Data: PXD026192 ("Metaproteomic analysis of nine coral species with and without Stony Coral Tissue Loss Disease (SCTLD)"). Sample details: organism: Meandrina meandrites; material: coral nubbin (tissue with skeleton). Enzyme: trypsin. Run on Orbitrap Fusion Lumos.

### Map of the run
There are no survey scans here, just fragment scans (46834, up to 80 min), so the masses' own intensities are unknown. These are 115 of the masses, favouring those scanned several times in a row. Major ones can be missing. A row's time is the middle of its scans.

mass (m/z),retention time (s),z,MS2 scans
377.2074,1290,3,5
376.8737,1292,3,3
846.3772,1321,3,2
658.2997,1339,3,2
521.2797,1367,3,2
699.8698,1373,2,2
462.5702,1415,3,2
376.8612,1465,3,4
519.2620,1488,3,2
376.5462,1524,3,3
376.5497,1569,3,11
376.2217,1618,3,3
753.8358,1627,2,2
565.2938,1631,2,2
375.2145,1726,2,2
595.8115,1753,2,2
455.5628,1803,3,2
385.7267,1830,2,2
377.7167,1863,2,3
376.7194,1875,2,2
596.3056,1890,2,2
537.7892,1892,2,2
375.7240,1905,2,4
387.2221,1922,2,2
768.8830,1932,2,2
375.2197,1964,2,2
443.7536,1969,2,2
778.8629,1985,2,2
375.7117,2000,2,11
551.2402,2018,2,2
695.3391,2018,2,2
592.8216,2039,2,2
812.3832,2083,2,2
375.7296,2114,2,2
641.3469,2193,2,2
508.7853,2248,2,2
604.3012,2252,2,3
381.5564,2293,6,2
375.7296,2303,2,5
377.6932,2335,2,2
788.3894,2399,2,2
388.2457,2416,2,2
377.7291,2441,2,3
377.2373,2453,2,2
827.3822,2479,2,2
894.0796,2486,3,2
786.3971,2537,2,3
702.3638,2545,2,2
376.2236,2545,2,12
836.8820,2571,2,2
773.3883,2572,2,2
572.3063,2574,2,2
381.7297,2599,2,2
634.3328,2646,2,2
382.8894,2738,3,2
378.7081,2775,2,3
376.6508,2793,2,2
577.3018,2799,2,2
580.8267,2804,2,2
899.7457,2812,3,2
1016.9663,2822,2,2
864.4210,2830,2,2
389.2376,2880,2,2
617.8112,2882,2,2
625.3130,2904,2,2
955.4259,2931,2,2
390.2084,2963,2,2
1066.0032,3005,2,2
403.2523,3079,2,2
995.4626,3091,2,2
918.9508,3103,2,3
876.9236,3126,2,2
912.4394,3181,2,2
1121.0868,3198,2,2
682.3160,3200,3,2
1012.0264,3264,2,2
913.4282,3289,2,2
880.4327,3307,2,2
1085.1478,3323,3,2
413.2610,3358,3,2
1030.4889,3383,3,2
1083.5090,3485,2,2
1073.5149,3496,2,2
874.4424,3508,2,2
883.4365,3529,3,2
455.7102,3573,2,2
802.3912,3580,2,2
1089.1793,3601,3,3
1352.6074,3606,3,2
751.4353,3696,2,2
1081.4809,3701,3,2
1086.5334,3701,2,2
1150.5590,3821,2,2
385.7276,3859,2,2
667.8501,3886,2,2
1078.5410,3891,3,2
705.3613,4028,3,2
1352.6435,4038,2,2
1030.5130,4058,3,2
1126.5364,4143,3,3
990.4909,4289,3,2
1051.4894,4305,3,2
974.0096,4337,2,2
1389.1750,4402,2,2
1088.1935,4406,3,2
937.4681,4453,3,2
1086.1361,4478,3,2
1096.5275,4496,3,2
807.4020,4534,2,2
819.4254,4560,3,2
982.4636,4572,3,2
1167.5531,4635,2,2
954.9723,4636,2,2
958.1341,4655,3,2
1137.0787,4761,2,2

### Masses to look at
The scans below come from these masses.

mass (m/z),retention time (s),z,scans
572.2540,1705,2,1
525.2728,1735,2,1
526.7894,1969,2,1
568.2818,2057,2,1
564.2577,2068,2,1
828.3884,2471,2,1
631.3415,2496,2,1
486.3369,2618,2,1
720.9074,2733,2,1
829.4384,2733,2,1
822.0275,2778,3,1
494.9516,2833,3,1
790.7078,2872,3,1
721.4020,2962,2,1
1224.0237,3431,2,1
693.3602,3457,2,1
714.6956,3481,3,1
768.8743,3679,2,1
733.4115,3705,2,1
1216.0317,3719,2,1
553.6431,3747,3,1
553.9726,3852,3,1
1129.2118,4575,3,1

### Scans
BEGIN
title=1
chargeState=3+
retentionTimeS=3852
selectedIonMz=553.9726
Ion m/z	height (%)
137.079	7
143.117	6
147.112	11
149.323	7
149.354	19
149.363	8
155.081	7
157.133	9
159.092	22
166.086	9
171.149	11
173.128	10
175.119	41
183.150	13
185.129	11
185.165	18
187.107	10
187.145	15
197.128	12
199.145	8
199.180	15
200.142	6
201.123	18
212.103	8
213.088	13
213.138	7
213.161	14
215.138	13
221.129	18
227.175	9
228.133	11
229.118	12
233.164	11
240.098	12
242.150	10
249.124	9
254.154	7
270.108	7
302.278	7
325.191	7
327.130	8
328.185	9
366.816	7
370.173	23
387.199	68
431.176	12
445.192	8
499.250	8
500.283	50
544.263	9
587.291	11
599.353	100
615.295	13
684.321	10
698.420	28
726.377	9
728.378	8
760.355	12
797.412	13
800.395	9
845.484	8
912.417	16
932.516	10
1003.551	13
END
Ion assignments:
175.12 y1 +R
387.20 y3 +PN(deam)
500.28 y4 +L
599.35 y5 +V
698.42 y6 +V
845.48 y7 +F
932.52 y8 +S
1003.55 y9 +A
215.14 b2 +IT
445.19 b4 +DD
544.26 b5 +V
728.38 b7 +IA
370.17 y3-NH3
197.13 b2-H2O
797.41 b8-H2O
187.15 a2
157.13 int(IA-CO)
171.15 int(VV-CO)
185.13 int(IA)
185.17 int(VI-CO)
199.15 int(VV)
213.09 int(PN(deam))
213.16 int(VI)
328.19 int(DVI)
431.18 int(TDDV)
Suggested sequence: ITDDVIASFVVLPN(deam)R [0.98]

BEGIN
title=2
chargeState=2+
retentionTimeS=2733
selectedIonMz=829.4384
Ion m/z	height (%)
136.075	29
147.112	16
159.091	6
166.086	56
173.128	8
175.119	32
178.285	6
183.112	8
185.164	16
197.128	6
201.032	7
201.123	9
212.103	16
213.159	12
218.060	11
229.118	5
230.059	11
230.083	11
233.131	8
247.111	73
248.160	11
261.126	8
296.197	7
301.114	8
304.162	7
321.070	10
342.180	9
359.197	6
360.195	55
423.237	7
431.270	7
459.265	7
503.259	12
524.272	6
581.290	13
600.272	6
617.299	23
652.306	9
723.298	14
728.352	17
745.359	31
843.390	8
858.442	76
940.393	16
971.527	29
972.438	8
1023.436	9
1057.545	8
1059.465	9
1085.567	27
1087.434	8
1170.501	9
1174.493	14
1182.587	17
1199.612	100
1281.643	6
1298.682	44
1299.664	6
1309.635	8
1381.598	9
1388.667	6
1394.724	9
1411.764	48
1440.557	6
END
Ion assignments:
175.12 y1 +R
304.16 y2 +E
503.26 y4 +AQ
617.30 y5 +N
745.36 y6 +Q
858.44 y7 +L
971.53 y8 +I
1085.57 y9 +N
1199.61 y10 +N
1298.68 y11 +V
1411.76 y12 +L
247.11 b2 +VM(ox)
360.20 b3 +L
459.27 b4 +V
600.27 y5-NH3
1182.59 y10-NH3
1281.64 y11-NH3
183.11 b2-CH4SO
296.20 b3-CH4SO
431.27 a4
185.16 int(LV-CO)
213.16 int(LV)
233.13 int(M(ox)L-CO)
261.13 int(M(ox)L)
342.18 int(NNI)
Suggested sequence: VM(ox)LVNNILQNAQER [0.99]

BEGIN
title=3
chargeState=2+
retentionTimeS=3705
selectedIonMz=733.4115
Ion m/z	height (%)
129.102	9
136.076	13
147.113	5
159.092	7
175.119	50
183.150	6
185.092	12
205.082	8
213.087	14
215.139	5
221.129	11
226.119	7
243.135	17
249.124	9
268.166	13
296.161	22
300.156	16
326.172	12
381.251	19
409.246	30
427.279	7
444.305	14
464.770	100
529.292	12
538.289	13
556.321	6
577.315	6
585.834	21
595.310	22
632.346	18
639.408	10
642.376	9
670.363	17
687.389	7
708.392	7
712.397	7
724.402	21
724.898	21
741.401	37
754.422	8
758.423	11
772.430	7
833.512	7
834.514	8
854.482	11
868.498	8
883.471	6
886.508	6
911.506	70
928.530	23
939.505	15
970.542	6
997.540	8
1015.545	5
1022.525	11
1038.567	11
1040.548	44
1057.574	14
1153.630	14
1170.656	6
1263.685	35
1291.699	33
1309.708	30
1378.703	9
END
Ion assignments:
175.12 y1 +R
444.31 y3 +LR
687.39 y5 +NE
758.42 y6 +A
928.53 y8 +GL
464.77 y8^2
1057.57 y9 +E
529.29 y9^2
1170.66 y10 +L
585.83 y10^2
642.38 y11^2 +I
296.16 b3 +(pyro)-QAI
409.25 b4 +L
538.29 b5 +E
595.31 b6 +G
708.39 b7 +L
1022.53 b10 +ANE
1291.70 b12 +LR
427.28 y3-NH3
556.32 y4-NH3
670.36 y5-NH3
741.40 y6-NH3
854.48 y7-NH3
911.51 y8-NH3
1040.55 y9-NH3
1153.63 y10-NH3
577.32 y10-NH3^2
268.17 a3
381.25 a4
724.40 prec-H2O^2
724.90 prec-NH3^2
215.14 int(LE-CO)
243.14 int(LE)
300.16 int(LEG)
Suggested sequence: (pyro)-QAILEGLANELRR [0.99]

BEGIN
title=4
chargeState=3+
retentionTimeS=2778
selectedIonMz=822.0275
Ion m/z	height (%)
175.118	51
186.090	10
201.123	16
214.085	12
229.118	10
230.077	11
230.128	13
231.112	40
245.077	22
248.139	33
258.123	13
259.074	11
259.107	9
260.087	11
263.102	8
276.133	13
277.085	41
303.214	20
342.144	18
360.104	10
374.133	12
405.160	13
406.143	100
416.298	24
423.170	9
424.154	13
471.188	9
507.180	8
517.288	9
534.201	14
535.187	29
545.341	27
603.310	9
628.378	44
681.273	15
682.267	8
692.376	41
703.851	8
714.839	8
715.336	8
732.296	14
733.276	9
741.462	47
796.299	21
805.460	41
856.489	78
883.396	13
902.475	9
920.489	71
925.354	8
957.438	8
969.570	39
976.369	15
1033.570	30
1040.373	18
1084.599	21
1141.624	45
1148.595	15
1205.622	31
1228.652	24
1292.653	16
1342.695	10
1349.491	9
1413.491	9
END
Ion assignments:
175.12 y1 +R
303.21 y2 +K
416.30 y3 +L
545.34 y4 +E
692.38 y5 +M(ox)
805.46 y6 +I
920.49 y7 +D
1033.57 y8 +I
517.29 y8^2
1148.60 y9 +D
1205.62 y10 +G
603.31 y10^2
1292.65 y11 +S
703.85 y12^2 +N
883.40 y15^2 +DED
276.13 b2 +QF
423.17 b3 +M(ox)
628.38 y5-CH4SO
741.46 y6-CH4SO
856.49 y7-CH4SO
902.48 y7-H2O
969.57 y8-CH4SO
1084.60 y9-CH4SO
1141.62 y10-CH4SO
1228.65 y11-CH4SO
1342.70 y12-CH4SO
258.12 b2-H2O
259.11 b2-NH3
405.16 b3-H2O
406.14 b3-NH3
534.20 b4-H2O
535.19 b4-NH3
681.27 b5-H2O
796.30 b6-H2O
1040.37 b8-H2O
1413.49 b12-H2O
248.14 a2
201.12 int(DI-CO)
229.12 int(DI)
230.08 int(DN)
245.08 int(DE)
259.07 int(M(ox)E-H2O)
260.09 int(SGD)
263.10 int(FD)
277.09 int(M(ox)E)
360.10 int(DED)
374.13 int(DNSG)
424.15 int(FM(ox)E)
Suggested sequence: QFM(ox)EFDEDNSGDIDIM(ox)ELKR [0.99]

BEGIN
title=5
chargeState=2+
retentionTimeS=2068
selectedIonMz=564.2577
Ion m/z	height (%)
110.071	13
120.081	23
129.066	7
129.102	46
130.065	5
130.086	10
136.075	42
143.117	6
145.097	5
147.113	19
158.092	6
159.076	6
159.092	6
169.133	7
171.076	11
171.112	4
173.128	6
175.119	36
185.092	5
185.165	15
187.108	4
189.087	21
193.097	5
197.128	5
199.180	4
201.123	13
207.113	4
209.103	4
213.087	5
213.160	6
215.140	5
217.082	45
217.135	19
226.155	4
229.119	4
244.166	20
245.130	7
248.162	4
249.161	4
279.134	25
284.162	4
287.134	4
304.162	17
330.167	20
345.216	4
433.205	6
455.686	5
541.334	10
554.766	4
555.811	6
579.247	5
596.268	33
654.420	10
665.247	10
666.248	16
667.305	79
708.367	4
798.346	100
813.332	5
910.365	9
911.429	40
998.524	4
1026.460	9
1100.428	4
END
Ion assignments:
175.12 y1 +R
304.16 y2 +E
433.21 y3 +E
596.27 y4 +Y
667.31 y5 +A
798.35 y6 +M
911.43 y7 +I
1026.46 y8 +D
217.08 b2 +TD
330.17 b3 +I
158.09 y1-NH3
287.13 y2-NH3
579.25 y4-NH3
189.09 a2
201.12 int(DI-CO)
217.14 int(IM-CO)
229.12 int(DI)
245.13 int(IM)
136.08 imm(Y)
Suggested sequence: TDIMAYEER [0.99]

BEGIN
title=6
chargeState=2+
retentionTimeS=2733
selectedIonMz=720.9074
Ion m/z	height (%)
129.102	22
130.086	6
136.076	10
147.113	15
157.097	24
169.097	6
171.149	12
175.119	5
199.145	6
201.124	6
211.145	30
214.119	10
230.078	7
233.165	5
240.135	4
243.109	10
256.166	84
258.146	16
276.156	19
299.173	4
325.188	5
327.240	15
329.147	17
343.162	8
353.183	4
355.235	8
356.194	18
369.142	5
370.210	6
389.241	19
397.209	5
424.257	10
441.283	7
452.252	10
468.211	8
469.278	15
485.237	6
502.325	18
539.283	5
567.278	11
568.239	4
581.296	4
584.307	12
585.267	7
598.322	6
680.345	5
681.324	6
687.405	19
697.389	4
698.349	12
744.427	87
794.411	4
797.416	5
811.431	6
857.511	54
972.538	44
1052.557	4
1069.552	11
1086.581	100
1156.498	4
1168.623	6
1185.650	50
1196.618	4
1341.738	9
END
Ion assignments:
147.11 y1 +K
276.16 y2 +E
389.24 y3 +I
502.33 y4 +L
687.41 y6 +GQ
744.43 y7 +G
857.51 y8 +L
972.54 y9 +D
1086.58 y10 +N
1185.65 y11 +V
1341.74 y13 +GV
157.10 b2 +VG
256.17 b3 +V
355.24 b4 +V
469.28 b5 +N
584.31 b6 +D
697.39 b7 +L
811.43 b9 +GG
130.09 y1-NH3
258.15 y2-H2O
1069.55 y10-NH3
1168.62 y11-NH3
452.25 b5-NH3
567.28 b6-NH3
794.41 b9-NH3
129.10 a2
327.24 a4
441.28 a5
171.15 int(VV-CO)
199.15 int(VV)
214.12 int(VN)
230.08 int(ND)
243.11 int(GGQ)
299.17 int(GQL)
329.15 int(VND)
343.16 int(NDL)
356.19 int(LGGQ)
370.21 int(GVVN)
Suggested sequence: VGVVNDLGGQLIEK [0.99]

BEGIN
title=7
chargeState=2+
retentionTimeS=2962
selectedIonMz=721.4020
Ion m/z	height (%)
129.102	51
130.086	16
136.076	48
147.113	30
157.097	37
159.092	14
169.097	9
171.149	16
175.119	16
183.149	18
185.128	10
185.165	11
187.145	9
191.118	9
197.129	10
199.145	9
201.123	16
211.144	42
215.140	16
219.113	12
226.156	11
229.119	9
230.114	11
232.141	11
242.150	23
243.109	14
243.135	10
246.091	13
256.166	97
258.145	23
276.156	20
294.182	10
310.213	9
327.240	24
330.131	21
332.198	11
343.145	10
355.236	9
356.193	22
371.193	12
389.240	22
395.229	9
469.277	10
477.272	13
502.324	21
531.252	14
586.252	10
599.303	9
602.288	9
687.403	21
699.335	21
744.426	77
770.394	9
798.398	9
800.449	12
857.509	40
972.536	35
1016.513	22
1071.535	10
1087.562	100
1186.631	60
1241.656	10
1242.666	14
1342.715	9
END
Against scan 6, the neutral mass is about 0.99 Da heavier. Recurring here: scan 6's y1, y2, y3, y4, y6, y7, y8 and y9. Shifted by that mass: scan 6's y10 to 1087.56, y11 to 1186.63, y13 to 1342.72.
Ion assignments:
147.11 y1 +K
276.16 y2 +E
389.24 y3 +I
502.32 y4 +L
687.40 y6 +GQ
744.43 y7 +G
857.51 y8 +L
972.54 y9 +D
1087.56 y10 +N(deam)
1186.63 y11 +V
1342.72 y13 +GV
157.10 b2 +VG
256.17 b3 +V
355.24 b4 +V
130.09 y1-NH3
258.15 y2-H2O
129.10 a2
327.24 a4
171.15 int(VV-CO)
199.15 int(VV)
201.12 int(DL-CO)
215.14 int(IE-CO)
229.12 int(DL)
242.15 int(QL)
243.11 int(GGQ)
243.14 int(IE)
330.13 int(VN(deam)D)
356.19 int(LGGQ)
371.19 int(GVVN(deam))
Suggested sequence: VGVVN(deam)DLGGQLIEK [0.99]

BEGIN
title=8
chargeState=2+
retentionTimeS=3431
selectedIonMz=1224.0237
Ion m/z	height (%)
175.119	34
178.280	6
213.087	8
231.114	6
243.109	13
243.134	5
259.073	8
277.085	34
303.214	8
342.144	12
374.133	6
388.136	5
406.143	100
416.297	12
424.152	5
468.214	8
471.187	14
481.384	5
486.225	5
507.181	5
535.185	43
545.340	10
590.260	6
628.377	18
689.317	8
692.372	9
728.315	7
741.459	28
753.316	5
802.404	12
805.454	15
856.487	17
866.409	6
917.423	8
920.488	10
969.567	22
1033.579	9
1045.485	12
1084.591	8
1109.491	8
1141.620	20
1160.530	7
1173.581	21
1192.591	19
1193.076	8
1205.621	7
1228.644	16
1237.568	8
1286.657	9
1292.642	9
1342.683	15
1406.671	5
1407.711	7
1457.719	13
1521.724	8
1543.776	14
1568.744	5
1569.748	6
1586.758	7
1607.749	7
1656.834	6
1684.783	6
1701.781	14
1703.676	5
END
Relative to scan 4, this peptide measures about 17.03 Da lighter. Shared peaks include that scan's y3, y4, y5, y6, y7, y8, y10 and y11. Shifted by that mass: scan 4's b3 to 406.14.
Ion assignments:
175.12 y1 +R
303.21 y2 +K
416.30 y3 +L
545.34 y4 +E
692.37 y5 +M(ox)
805.45 y6 +I
920.49 y7 +D
1033.58 y8 +I
1205.62 y10 +GD
1292.64 y11 +S
1521.72 y13 +DN
406.14 b3 +(pyro)-QFM(ox)
535.19 b4 +E
628.38 y5-CH4SO
741.46 y6-CH4SO
856.49 y7-CH4SO
969.57 y8-CH4SO
1141.62 y10-CH4SO
1457.72 y13-CH4SO
1586.76 y14-CH4SO
1701.78 y15-CH4SO
342.14 b3-CH4SO
388.14 b3-H2O
471.19 b4-CH4SO
231.11 a2
374.13 int(DNSG)
424.15 int(FM(ox)E)
Suggested sequence: (pyro)-QFM(ox)EFDEDNSGDIDIM(ox)ELKR [0.99]

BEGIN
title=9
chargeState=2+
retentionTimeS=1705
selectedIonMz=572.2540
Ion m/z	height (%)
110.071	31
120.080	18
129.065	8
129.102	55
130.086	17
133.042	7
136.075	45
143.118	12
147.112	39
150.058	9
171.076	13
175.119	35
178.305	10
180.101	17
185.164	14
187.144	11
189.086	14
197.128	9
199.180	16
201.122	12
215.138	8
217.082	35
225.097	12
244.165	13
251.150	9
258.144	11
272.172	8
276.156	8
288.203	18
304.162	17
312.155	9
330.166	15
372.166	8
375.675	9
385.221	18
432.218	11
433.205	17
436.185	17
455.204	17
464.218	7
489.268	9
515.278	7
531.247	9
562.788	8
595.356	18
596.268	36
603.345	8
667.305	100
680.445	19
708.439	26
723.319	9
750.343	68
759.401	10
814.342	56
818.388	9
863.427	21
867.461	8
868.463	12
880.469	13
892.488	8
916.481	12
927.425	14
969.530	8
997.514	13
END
Against scan 5, this peptide measures about 15.99 Da heavier. Recurring here: scan 5's b2, b3, y1, y2, y3, y4 and y5. Shifted by that mass: scan 5's y6 to 814.34, y7 to 927.43.
Ion assignments:
175.12 y1 +R
304.16 y2 +E
433.21 y3 +E
596.27 y4 +Y
667.31 y5 +A
814.34 y6 +M(ox)
927.43 y7 +I
464.22 y7^2
217.08 b2 +TD
330.17 b3 +I
750.34 y6-CH4SO
863.43 y7-CH4SO
432.22 y7-CH4SO^2
312.16 b3-H2O
189.09 a2
136.08 imm(Y)
Suggested sequence: TDIM(ox)AYEER [0.99]

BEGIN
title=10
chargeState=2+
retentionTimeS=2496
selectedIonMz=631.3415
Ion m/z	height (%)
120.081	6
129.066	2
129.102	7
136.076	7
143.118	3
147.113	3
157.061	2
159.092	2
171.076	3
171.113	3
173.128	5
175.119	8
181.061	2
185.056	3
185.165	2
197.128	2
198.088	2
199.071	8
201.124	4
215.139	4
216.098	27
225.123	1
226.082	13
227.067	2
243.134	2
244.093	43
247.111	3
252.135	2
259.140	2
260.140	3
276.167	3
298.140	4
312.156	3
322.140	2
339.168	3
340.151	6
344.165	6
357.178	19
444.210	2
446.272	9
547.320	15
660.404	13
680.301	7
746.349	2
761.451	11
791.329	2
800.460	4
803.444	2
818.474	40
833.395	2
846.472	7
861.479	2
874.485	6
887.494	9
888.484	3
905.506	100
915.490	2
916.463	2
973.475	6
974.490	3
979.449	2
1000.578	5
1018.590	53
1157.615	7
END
Ion assignments:
175.12 y1 +R
276.17 y2 +T
446.27 y4 +GL
547.32 y5 +T
660.40 y6 +L
761.45 y7 +T
818.47 y8 +G
905.51 y9 +S
1018.59 y10 +L
244.09 b2 +NE
357.18 b3 +L
444.21 b4 +S
259.14 y2-NH3
800.46 y8-H2O
887.49 y9-H2O
888.48 y9-NH3
1000.58 y10-H2O
226.08 b2-H2O
227.07 b2-NH3
339.17 b3-H2O
340.15 b3-NH3
216.10 a2
143.12 int(GL-CO)
171.11 int(GL)
173.13 int(LS-CO)
197.13 int(TL-H2O)
201.12 int(LS)
215.14 int(TL)
225.12 int(EL-H2O)
243.13 int(EL)
Suggested sequence: NELSGTLTGLTR [0.99]

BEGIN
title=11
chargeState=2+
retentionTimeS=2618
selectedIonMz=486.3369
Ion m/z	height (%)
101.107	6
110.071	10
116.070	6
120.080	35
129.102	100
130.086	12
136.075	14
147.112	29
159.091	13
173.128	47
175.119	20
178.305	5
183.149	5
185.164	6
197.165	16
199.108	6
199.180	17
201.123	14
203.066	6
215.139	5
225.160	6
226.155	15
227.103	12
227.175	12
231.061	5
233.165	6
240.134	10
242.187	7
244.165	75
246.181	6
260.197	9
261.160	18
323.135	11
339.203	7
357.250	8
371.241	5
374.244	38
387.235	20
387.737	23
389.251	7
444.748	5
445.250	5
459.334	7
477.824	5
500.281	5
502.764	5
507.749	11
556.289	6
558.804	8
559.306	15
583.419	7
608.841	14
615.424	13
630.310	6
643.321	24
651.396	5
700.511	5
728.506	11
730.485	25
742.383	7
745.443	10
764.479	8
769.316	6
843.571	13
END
Ion assignments:
147.11 y1 +K
244.17 y2 +P
357.25 y3 +L
583.42 y5 +IL
730.49 y6 +F
843.57 y7 +L
242.19 b2 +KL
389.25 b3 +F
615.42 b5 +IL
728.51 b6 +L
129.10 y1-H2O
130.09 y1-NH3
226.16 y2-H2O
225.16 b2-NH3
371.24 b3-H2O
101.11 a1
700.51 a6
477.82 prec-NH3^2
374.24 int(LFI)
120.08 imm(F)
Suggested sequence: KLFILLPK [0.98]

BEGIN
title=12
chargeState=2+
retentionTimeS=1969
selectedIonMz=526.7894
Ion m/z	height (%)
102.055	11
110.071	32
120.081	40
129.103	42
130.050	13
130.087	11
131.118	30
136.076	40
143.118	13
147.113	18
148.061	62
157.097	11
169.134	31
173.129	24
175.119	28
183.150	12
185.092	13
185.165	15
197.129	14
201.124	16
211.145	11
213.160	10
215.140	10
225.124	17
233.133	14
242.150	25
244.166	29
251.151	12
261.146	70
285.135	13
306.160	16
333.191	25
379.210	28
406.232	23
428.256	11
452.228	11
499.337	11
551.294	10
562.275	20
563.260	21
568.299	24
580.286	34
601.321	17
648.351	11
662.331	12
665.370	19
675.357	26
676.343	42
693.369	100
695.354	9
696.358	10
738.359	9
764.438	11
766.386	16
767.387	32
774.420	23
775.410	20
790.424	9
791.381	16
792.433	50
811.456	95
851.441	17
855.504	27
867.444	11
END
Ion assignments:
148.06 y1 +E
261.15 y2 +L
242.15 b2 +QI
379.21 b3 +H
580.29 b5 +SN
693.37 b6 +I
792.43 b7 +V
130.05 y1-H2O
225.12 b2-NH3
562.28 b5-H2O
563.26 b5-NH3
675.36 b6-H2O
676.34 b6-NH3
774.42 b7-H2O
775.41 b7-NH3
665.37 a6
764.44 a7
452.23 int(IHSN)
102.06 imm(E)
110.07 imm(H)
Suggested sequence: QIHSNIVLE [0.90]

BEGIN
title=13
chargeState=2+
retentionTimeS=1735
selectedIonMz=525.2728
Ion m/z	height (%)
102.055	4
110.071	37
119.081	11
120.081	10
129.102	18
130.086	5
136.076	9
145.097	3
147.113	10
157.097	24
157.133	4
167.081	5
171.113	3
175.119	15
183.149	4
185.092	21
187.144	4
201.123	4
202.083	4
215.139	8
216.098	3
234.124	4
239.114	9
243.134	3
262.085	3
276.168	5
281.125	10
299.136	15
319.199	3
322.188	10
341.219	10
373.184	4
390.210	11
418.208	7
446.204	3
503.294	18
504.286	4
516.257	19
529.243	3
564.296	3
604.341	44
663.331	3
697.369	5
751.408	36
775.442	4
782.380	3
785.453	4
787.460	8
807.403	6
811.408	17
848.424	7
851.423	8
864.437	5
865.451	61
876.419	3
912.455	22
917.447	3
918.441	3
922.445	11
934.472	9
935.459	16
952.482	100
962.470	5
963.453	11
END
Ion assignments:
175.12 y1 +R
276.17 y2 +T
390.21 y3 +N
503.29 y4 +I
604.34 y5 +T
751.41 y6 +F
865.45 y7 +N
952.48 y8 +S
185.09 b2 +PS
299.14 b3 +N
446.20 b4 +F
373.18 y3-NH3
848.42 y7-NH3
934.47 y8-H2O
935.46 y8-NH3
167.08 b2-H2O
281.13 b3-H2O
529.24 b5-H2O
157.10 a2
418.21 a4
187.14 int(TI-CO)
202.08 int(SN)
215.14 int(TI)
216.10 int(NT)
120.08 imm(F)
Suggested sequence: PSNFTINTR [0.99]

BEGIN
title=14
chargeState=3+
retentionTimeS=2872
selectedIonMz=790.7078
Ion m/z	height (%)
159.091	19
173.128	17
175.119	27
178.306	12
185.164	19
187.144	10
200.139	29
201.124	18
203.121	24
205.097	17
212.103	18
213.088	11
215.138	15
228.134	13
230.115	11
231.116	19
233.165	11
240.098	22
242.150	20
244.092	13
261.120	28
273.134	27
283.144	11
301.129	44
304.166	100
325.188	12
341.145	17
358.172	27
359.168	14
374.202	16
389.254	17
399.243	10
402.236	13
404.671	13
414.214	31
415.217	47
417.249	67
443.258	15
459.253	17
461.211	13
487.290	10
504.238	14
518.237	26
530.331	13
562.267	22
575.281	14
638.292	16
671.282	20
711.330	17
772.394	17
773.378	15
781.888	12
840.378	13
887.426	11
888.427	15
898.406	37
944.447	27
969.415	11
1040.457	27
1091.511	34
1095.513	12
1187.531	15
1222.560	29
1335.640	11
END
Ion assignments:
402.24 y4
459.25 y5 +G
562.27 y6 +C
887.43 y9 +PDI
944.45 y10 +G
1091.51 y11 +F
1222.56 y12 +M
1335.64 y13 +I
228.13 b2 +NI
638.29 b6
898.41 b8 +PY
518.24 b9^2 +H
359.17 b7-H2O^2
200.14 a2
212.10 int(GPG)
414.21 int(YHI)
Suggested sequence: NIHGDTPYHIMFGPDICGPGTK [0.99]

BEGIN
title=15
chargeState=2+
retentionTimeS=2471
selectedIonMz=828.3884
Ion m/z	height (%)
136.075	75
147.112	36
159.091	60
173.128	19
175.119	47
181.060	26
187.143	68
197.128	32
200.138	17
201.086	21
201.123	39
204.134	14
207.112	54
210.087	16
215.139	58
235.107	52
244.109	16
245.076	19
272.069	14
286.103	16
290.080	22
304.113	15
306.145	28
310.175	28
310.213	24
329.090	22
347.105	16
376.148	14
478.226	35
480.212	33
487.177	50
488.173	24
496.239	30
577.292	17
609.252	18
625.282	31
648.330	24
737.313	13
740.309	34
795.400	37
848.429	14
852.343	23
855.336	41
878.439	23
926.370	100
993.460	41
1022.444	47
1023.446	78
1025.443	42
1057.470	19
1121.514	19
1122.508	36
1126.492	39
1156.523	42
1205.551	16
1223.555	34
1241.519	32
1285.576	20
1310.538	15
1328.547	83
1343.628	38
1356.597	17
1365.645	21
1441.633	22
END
Ion assignments:
147.11 y1 +K
310.18 y2 +Y
496.24 y4 +GE
625.28 y5 +E
740.31 y6 +D
855.34 y7 +D
926.37 y8 +A
1025.44 y9 +V
1126.49 y10 +T
1241.52 y11 +D
1328.55 y12 +S
1441.63 y13 +I
215.14 b2 +LT
478.23 y4-H2O
1310.54 y12-H2O
197.13 b2-H2O
310.21 b3-H2O
187.14 a2
286.10 int(SDT-H2O)
304.11 int(SDT)
136.08 imm(Y)
Suggested sequence: LTISDTVADDEGEYK [0.99]

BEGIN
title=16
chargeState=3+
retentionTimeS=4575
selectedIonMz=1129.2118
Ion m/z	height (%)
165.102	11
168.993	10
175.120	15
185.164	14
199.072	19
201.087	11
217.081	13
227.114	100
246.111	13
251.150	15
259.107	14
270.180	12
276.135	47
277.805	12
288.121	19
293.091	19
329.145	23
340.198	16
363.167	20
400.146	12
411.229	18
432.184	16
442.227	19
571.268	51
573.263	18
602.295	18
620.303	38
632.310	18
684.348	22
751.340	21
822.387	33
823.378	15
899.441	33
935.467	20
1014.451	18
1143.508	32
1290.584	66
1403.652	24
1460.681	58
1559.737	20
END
Ion assignments:
227.11 y2 +HA
340.20 y3 +I
411.23 y4 +A
571.27 y5 +C(cam)
684.35 y6 +L
899.44 y8 +TN
1014.45 y9 +D
1143.51 y10 +E
1290.58 y11 +F
1403.65 y12 +L
1460.68 y13 +G
1559.74 y14 +V
276.14 b2 +FQ
363.17 b3 +S
620.30 b6 +SAV
751.34 b7 +M
822.39 b8 +A
935.47 b9 +L
259.11 b2-NH3
432.18 b4-H2O
602.30 b6-H2O
199.07 int(SE-H2O)
201.09 int(EA)
217.08 int(SE)
251.15 int(IH)
270.18 int(LVG)
288.12 int(EAS)
329.15 int(QEA)
442.23 int(ALQE)
Suggested sequence: FQSSAVMALQEASEAYLVGLFEDTNLC(cam)AIHA [0.99]

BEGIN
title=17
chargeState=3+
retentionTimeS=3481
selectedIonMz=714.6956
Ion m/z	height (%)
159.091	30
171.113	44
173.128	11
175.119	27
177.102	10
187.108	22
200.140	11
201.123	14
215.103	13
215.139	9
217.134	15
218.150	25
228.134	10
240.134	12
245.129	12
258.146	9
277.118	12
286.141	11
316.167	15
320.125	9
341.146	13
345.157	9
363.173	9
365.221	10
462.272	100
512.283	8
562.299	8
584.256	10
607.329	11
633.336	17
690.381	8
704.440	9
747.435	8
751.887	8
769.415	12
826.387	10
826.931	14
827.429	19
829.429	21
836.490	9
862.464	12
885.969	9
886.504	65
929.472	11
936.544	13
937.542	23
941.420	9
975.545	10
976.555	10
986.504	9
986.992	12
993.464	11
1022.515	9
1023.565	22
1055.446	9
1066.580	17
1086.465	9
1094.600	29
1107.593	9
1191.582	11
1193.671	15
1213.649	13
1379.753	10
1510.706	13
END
Ion assignments:
218.15 y2 +AK
365.22 y3 +F
462.27 y4 +P
886.50 y8
1023.57 y9 +H
512.28 y9^2
1094.60 y10 +A
1193.67 y11 +V
1379.75 y12 +W
690.38 y12^2
769.42 y14^2 +GT
826.93 y15^2 +D
171.11 b2 +VA
286.14 b3 +D
200.14 y2-H2O
201.12 y2-NH3
258.15 a3
217.13 int(PF-CO)
245.13 int(PF)
316.17 int(PFA)
320.13 int(DGF)
345.16 int(GTW)
159.09 imm(W)
827.43 y15^2 iso1
Suggested sequence: VADGFDGTWVAHPDLVPFAK [0.99]

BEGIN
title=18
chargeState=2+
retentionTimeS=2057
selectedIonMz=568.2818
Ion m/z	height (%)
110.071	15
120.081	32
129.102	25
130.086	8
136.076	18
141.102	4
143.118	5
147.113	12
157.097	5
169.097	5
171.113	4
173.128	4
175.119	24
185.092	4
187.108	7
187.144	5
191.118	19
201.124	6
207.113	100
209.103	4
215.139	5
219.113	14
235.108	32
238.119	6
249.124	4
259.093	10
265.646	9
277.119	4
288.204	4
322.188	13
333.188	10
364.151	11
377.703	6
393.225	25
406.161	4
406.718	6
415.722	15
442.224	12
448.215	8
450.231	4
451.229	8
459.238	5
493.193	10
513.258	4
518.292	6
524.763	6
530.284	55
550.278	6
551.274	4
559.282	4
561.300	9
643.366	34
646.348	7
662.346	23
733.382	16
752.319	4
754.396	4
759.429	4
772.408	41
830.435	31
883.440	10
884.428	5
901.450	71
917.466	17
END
Ion assignments:
175.12 y1 +R
322.19 y2 +F
393.23 y3 +A
530.28 y4 +H
265.65 y4^2
643.37 y5 +I
772.41 y6 +E
901.45 y7 +E
451.23 y7^2
524.76 y8^2 +F
235.11 b2 +SF
364.15 b3 +E
493.19 b4 +E
513.26 y4-NH3
754.40 y6-H2O
377.70 y6-H2O^2
883.44 y7-H2O
884.43 y7-NH3
442.22 y7-H2O^2
207.11 a2
191.12 int(AF-CO)
209.10 int(HA)
219.11 int(AF)
249.12 int(FE-CO)
259.09 int(EE)
277.12 int(FE)
406.16 int(FEE)
110.07 imm(H)
120.08 imm(F)
Suggested sequence: SFEEIHAFR [0.99]

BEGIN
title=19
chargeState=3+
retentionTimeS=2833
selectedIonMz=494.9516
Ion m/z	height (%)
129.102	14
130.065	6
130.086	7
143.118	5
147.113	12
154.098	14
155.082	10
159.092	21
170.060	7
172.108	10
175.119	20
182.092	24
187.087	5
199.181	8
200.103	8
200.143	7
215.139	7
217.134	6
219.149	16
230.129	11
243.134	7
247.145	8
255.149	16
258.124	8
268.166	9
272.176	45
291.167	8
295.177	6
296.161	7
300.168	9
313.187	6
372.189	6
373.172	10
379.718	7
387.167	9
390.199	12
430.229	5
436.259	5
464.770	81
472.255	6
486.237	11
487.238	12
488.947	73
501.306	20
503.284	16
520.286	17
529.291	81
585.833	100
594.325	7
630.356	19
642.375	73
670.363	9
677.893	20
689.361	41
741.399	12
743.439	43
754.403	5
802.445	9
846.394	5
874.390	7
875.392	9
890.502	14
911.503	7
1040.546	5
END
Compared with scan 3, this peptide measures about 17.02 Da heavier. Recurring here: that scan's y1, y8^2, y9^2, y10^2 and y11^2. Shifted by that mass: scan 3's b3 to 313.19.
Ion assignments:
175.12 y1 +R
379.72 y6^2
436.26 y7^2 +L
464.77 y8^2 +G
529.29 y9^2 +E
585.83 y10^2 +L
642.38 y11^2 +I
677.89 y12^2 +A
200.10 b2 +QA
313.19 b3 +I
670.36 y5-NH3
741.40 y6-NH3
911.50 y8-NH3
1040.55 y9-NH3
520.29 y9-H2O^2
182.09 b2-H2O
295.18 b3-H2O
296.16 b3-NH3
594.33 b6-H2O
172.11 a2
488.95 prec-H2O^3
215.14 int(LE-CO)
243.13 int(LE)
Suggested sequence: QAILEGLANELRR [0.99]

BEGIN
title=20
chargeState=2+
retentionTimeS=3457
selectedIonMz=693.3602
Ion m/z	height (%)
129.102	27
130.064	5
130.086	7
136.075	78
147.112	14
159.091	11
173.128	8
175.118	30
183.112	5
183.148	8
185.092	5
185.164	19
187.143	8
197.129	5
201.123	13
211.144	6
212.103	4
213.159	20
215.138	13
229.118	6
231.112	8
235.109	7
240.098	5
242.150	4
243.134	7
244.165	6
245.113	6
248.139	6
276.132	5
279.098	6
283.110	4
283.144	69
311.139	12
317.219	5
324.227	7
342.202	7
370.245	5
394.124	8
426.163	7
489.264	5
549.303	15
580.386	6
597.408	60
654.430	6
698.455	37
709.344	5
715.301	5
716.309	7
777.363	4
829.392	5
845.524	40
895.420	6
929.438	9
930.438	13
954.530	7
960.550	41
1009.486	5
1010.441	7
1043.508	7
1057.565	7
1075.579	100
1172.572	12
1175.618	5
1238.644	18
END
Ion assignments:
175.12 y1 +R
597.41 y5
698.46 y6 +T
845.52 y7 +F
960.55 y8 +D
1075.58 y9 +N(deam)
1238.64 y10 +Y
311.14 b2 +FY
426.16 b3 +N(deam)
370.25 y3-NH3
580.39 y5-NH3
1057.57 y9-H2O
283.14 a2
183.15 int(PI-CO)
185.16 int(LV-CO)
211.14 int(PI)
213.16 int(LV)
279.10 int(YN(deam))
324.23 int(PIL)
394.12 int(YN(deam)D)
136.08 imm(Y)
Suggested sequence: FYN(deam)DFTPILVR [0.99]

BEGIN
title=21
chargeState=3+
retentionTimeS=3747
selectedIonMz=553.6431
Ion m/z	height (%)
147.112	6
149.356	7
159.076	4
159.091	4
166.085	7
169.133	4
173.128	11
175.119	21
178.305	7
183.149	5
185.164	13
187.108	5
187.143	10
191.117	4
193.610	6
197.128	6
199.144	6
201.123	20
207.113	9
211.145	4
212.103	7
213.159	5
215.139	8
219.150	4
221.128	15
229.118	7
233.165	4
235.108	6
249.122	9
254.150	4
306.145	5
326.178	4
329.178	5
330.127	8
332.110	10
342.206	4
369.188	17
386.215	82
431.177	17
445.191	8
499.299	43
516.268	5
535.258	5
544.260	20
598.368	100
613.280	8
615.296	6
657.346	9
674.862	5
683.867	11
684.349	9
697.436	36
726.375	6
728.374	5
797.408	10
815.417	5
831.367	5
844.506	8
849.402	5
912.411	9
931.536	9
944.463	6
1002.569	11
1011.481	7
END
Against scan 1, this peptide measures about 0.99 Da lighter. Recurring here: scan 1's b2, b4, b5, b7 and y1. Shifted by that mass: scan 1's y3 to 386.22, y4 to 499.30, y5 to 598.37, y6 to 697.44, y7 to 844.51.
Ion assignments:
175.12 y1 +R
386.22 y3 +PN
193.61 y3^2
499.30 y4 +L
598.37 y5 +V
697.44 y6 +V
844.51 y7 +F
931.54 y8 +S
1002.57 y9 +A
215.14 b2 +IT
445.19 b4 +DD
544.26 b5 +V
657.35 b6 +I
728.37 b7 +A
815.42 b8 +S
369.19 y3-NH3
197.13 b2-H2O
797.41 b8-H2O
944.46 b9-H2O
187.14 a2
516.27 a5
159.08 int(AS)
183.15 int(LP-CO)
185.16 int(VI-CO)
199.14 int(VV)
207.11 int(SF-CO)
211.15 int(LP)
212.10 int(PN)
213.16 int(VI)
235.11 int(SF)
306.15 int(ASF)
330.13 int(DDV)
332.11 int(TDD)
431.18 int(TDDV)
Suggested sequence: ITDDVIASFVVLPNR [0.99]

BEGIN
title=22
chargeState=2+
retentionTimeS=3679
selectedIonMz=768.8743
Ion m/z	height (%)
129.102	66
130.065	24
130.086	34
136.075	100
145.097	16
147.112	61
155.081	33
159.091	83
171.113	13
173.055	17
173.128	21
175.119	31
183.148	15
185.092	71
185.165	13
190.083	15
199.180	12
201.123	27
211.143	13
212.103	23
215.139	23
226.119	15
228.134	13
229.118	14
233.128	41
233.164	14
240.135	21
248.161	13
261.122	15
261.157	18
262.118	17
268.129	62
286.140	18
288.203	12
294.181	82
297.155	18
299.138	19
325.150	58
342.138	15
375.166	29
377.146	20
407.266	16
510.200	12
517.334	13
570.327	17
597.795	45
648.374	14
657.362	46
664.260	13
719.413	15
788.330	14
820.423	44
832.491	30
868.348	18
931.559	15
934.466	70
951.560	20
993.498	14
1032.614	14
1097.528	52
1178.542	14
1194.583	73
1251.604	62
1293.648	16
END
Ion assignments:
147.11 y1 +K
294.18 y2 +F
407.27 y3 +I
570.33 y4 +Y
657.36 y5 +S
820.42 y6 +Y
934.47 y7 +N
1097.53 y8 +Y
1194.58 y9 +P
597.80 y9^2
1251.60 y10 +G
185.09 b2 +(ac)-AA
286.14 b3 +T
129.10 y1-H2O
130.09 y1-NH3
268.13 b3-H2O
325.15 b4-H2O
155.08 int(GP)
233.13 int(PY-CO)
261.12 int(PY)
375.17 int(PYN)
136.08 imm(Y)
Suggested sequence: (ac)-AATGPYNYSYIFK [0.99]

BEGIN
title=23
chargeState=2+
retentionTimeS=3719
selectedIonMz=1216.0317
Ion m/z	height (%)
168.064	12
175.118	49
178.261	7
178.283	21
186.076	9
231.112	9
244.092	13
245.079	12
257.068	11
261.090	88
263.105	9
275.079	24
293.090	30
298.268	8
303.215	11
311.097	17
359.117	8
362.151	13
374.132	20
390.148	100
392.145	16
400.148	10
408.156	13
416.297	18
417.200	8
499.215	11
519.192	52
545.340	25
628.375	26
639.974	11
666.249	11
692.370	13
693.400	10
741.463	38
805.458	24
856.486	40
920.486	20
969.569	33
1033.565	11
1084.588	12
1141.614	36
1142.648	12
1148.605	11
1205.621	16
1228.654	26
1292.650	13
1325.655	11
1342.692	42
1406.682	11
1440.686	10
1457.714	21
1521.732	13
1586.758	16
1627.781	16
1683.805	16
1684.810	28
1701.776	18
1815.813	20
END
Relative to scan 8, the neutral mass is about 15.98 Da lighter. The peaks in common include scan 8's y4, y5, y6, y7, y8, y10, y11 and y13. Moved by the same mass: that scan's b3 to 390.15, b4 to 519.19.
Ion assignments:
175.12 y1 +R
303.22 y2 +K
416.30 y3 +L
545.34 y4 +E
692.37 y5 +M(ox)
805.46 y6 +I
920.49 y7 +D
1033.57 y8 +I
1148.61 y9 +D
1205.62 y10 +G
1292.65 y11 +S
1406.68 y12 +N
1521.73 y13 +D
390.15 b3 +(pyro)-QFM
519.19 b4 +E
666.25 b5 +F
628.38 y5-CH4SO
741.46 y6-CH4SO
856.49 y7-CH4SO
969.57 y8-CH4SO
1141.61 y10-CH4SO
1228.65 y11-CH4SO
1342.69 y12-CH4SO
1457.71 y13-CH4SO
1586.76 y14-CH4SO
231.11 a2
362.15 a3
359.12 int(EDN)
374.13 int(DNSG)
392.15 int(EFD)
408.16 int(FME)
Suggested sequence: (pyro)-QFMEFDEDNSGDIDIM(ox)ELKR [0.99]

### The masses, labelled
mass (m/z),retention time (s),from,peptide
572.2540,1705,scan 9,TDIM(ox)AYEER
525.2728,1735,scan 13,PSNFTINTR
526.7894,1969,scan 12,QIHSNIVLE
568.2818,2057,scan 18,SFEEIHAFR
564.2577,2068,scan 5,TDIMAYEER
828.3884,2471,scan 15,LTISDTVADDEGEYK
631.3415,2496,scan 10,NELSGTLTGLTR
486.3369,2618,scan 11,KLFILLPK
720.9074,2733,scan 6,VGVVNDLGGQLIEK
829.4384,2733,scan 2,VM(ox)LVNNILQNAQER
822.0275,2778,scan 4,QFM(ox)EFDEDNSGDIDIM(ox)ELKR
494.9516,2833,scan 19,QAILEGLANELRR
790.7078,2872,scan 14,NIHGDTPYHIMFGPDICGPGTK
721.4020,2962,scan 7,VGVVN(deam)DLGGQLIEK
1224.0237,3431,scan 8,(pyro)-QFM(ox)EFDEDNSGDIDIM(ox)ELKR
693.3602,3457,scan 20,FYN(deam)DFTPILVR
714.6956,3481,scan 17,VADGFDGTWVAHPDLVPFAK
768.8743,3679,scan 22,(ac)-AATGPYNYSYIFK
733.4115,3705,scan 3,(pyro)-QAILEGLANELRR
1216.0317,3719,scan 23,(pyro)-QFMEFDEDNSGDIDIM(ox)ELKR
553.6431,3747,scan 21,ITDDVIASFVVLPNR
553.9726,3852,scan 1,ITDDVIASFVVLPN(deam)R
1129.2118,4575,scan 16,FQSSAVMALQEASEAYLVGLFEDTNLC(cam)AIHA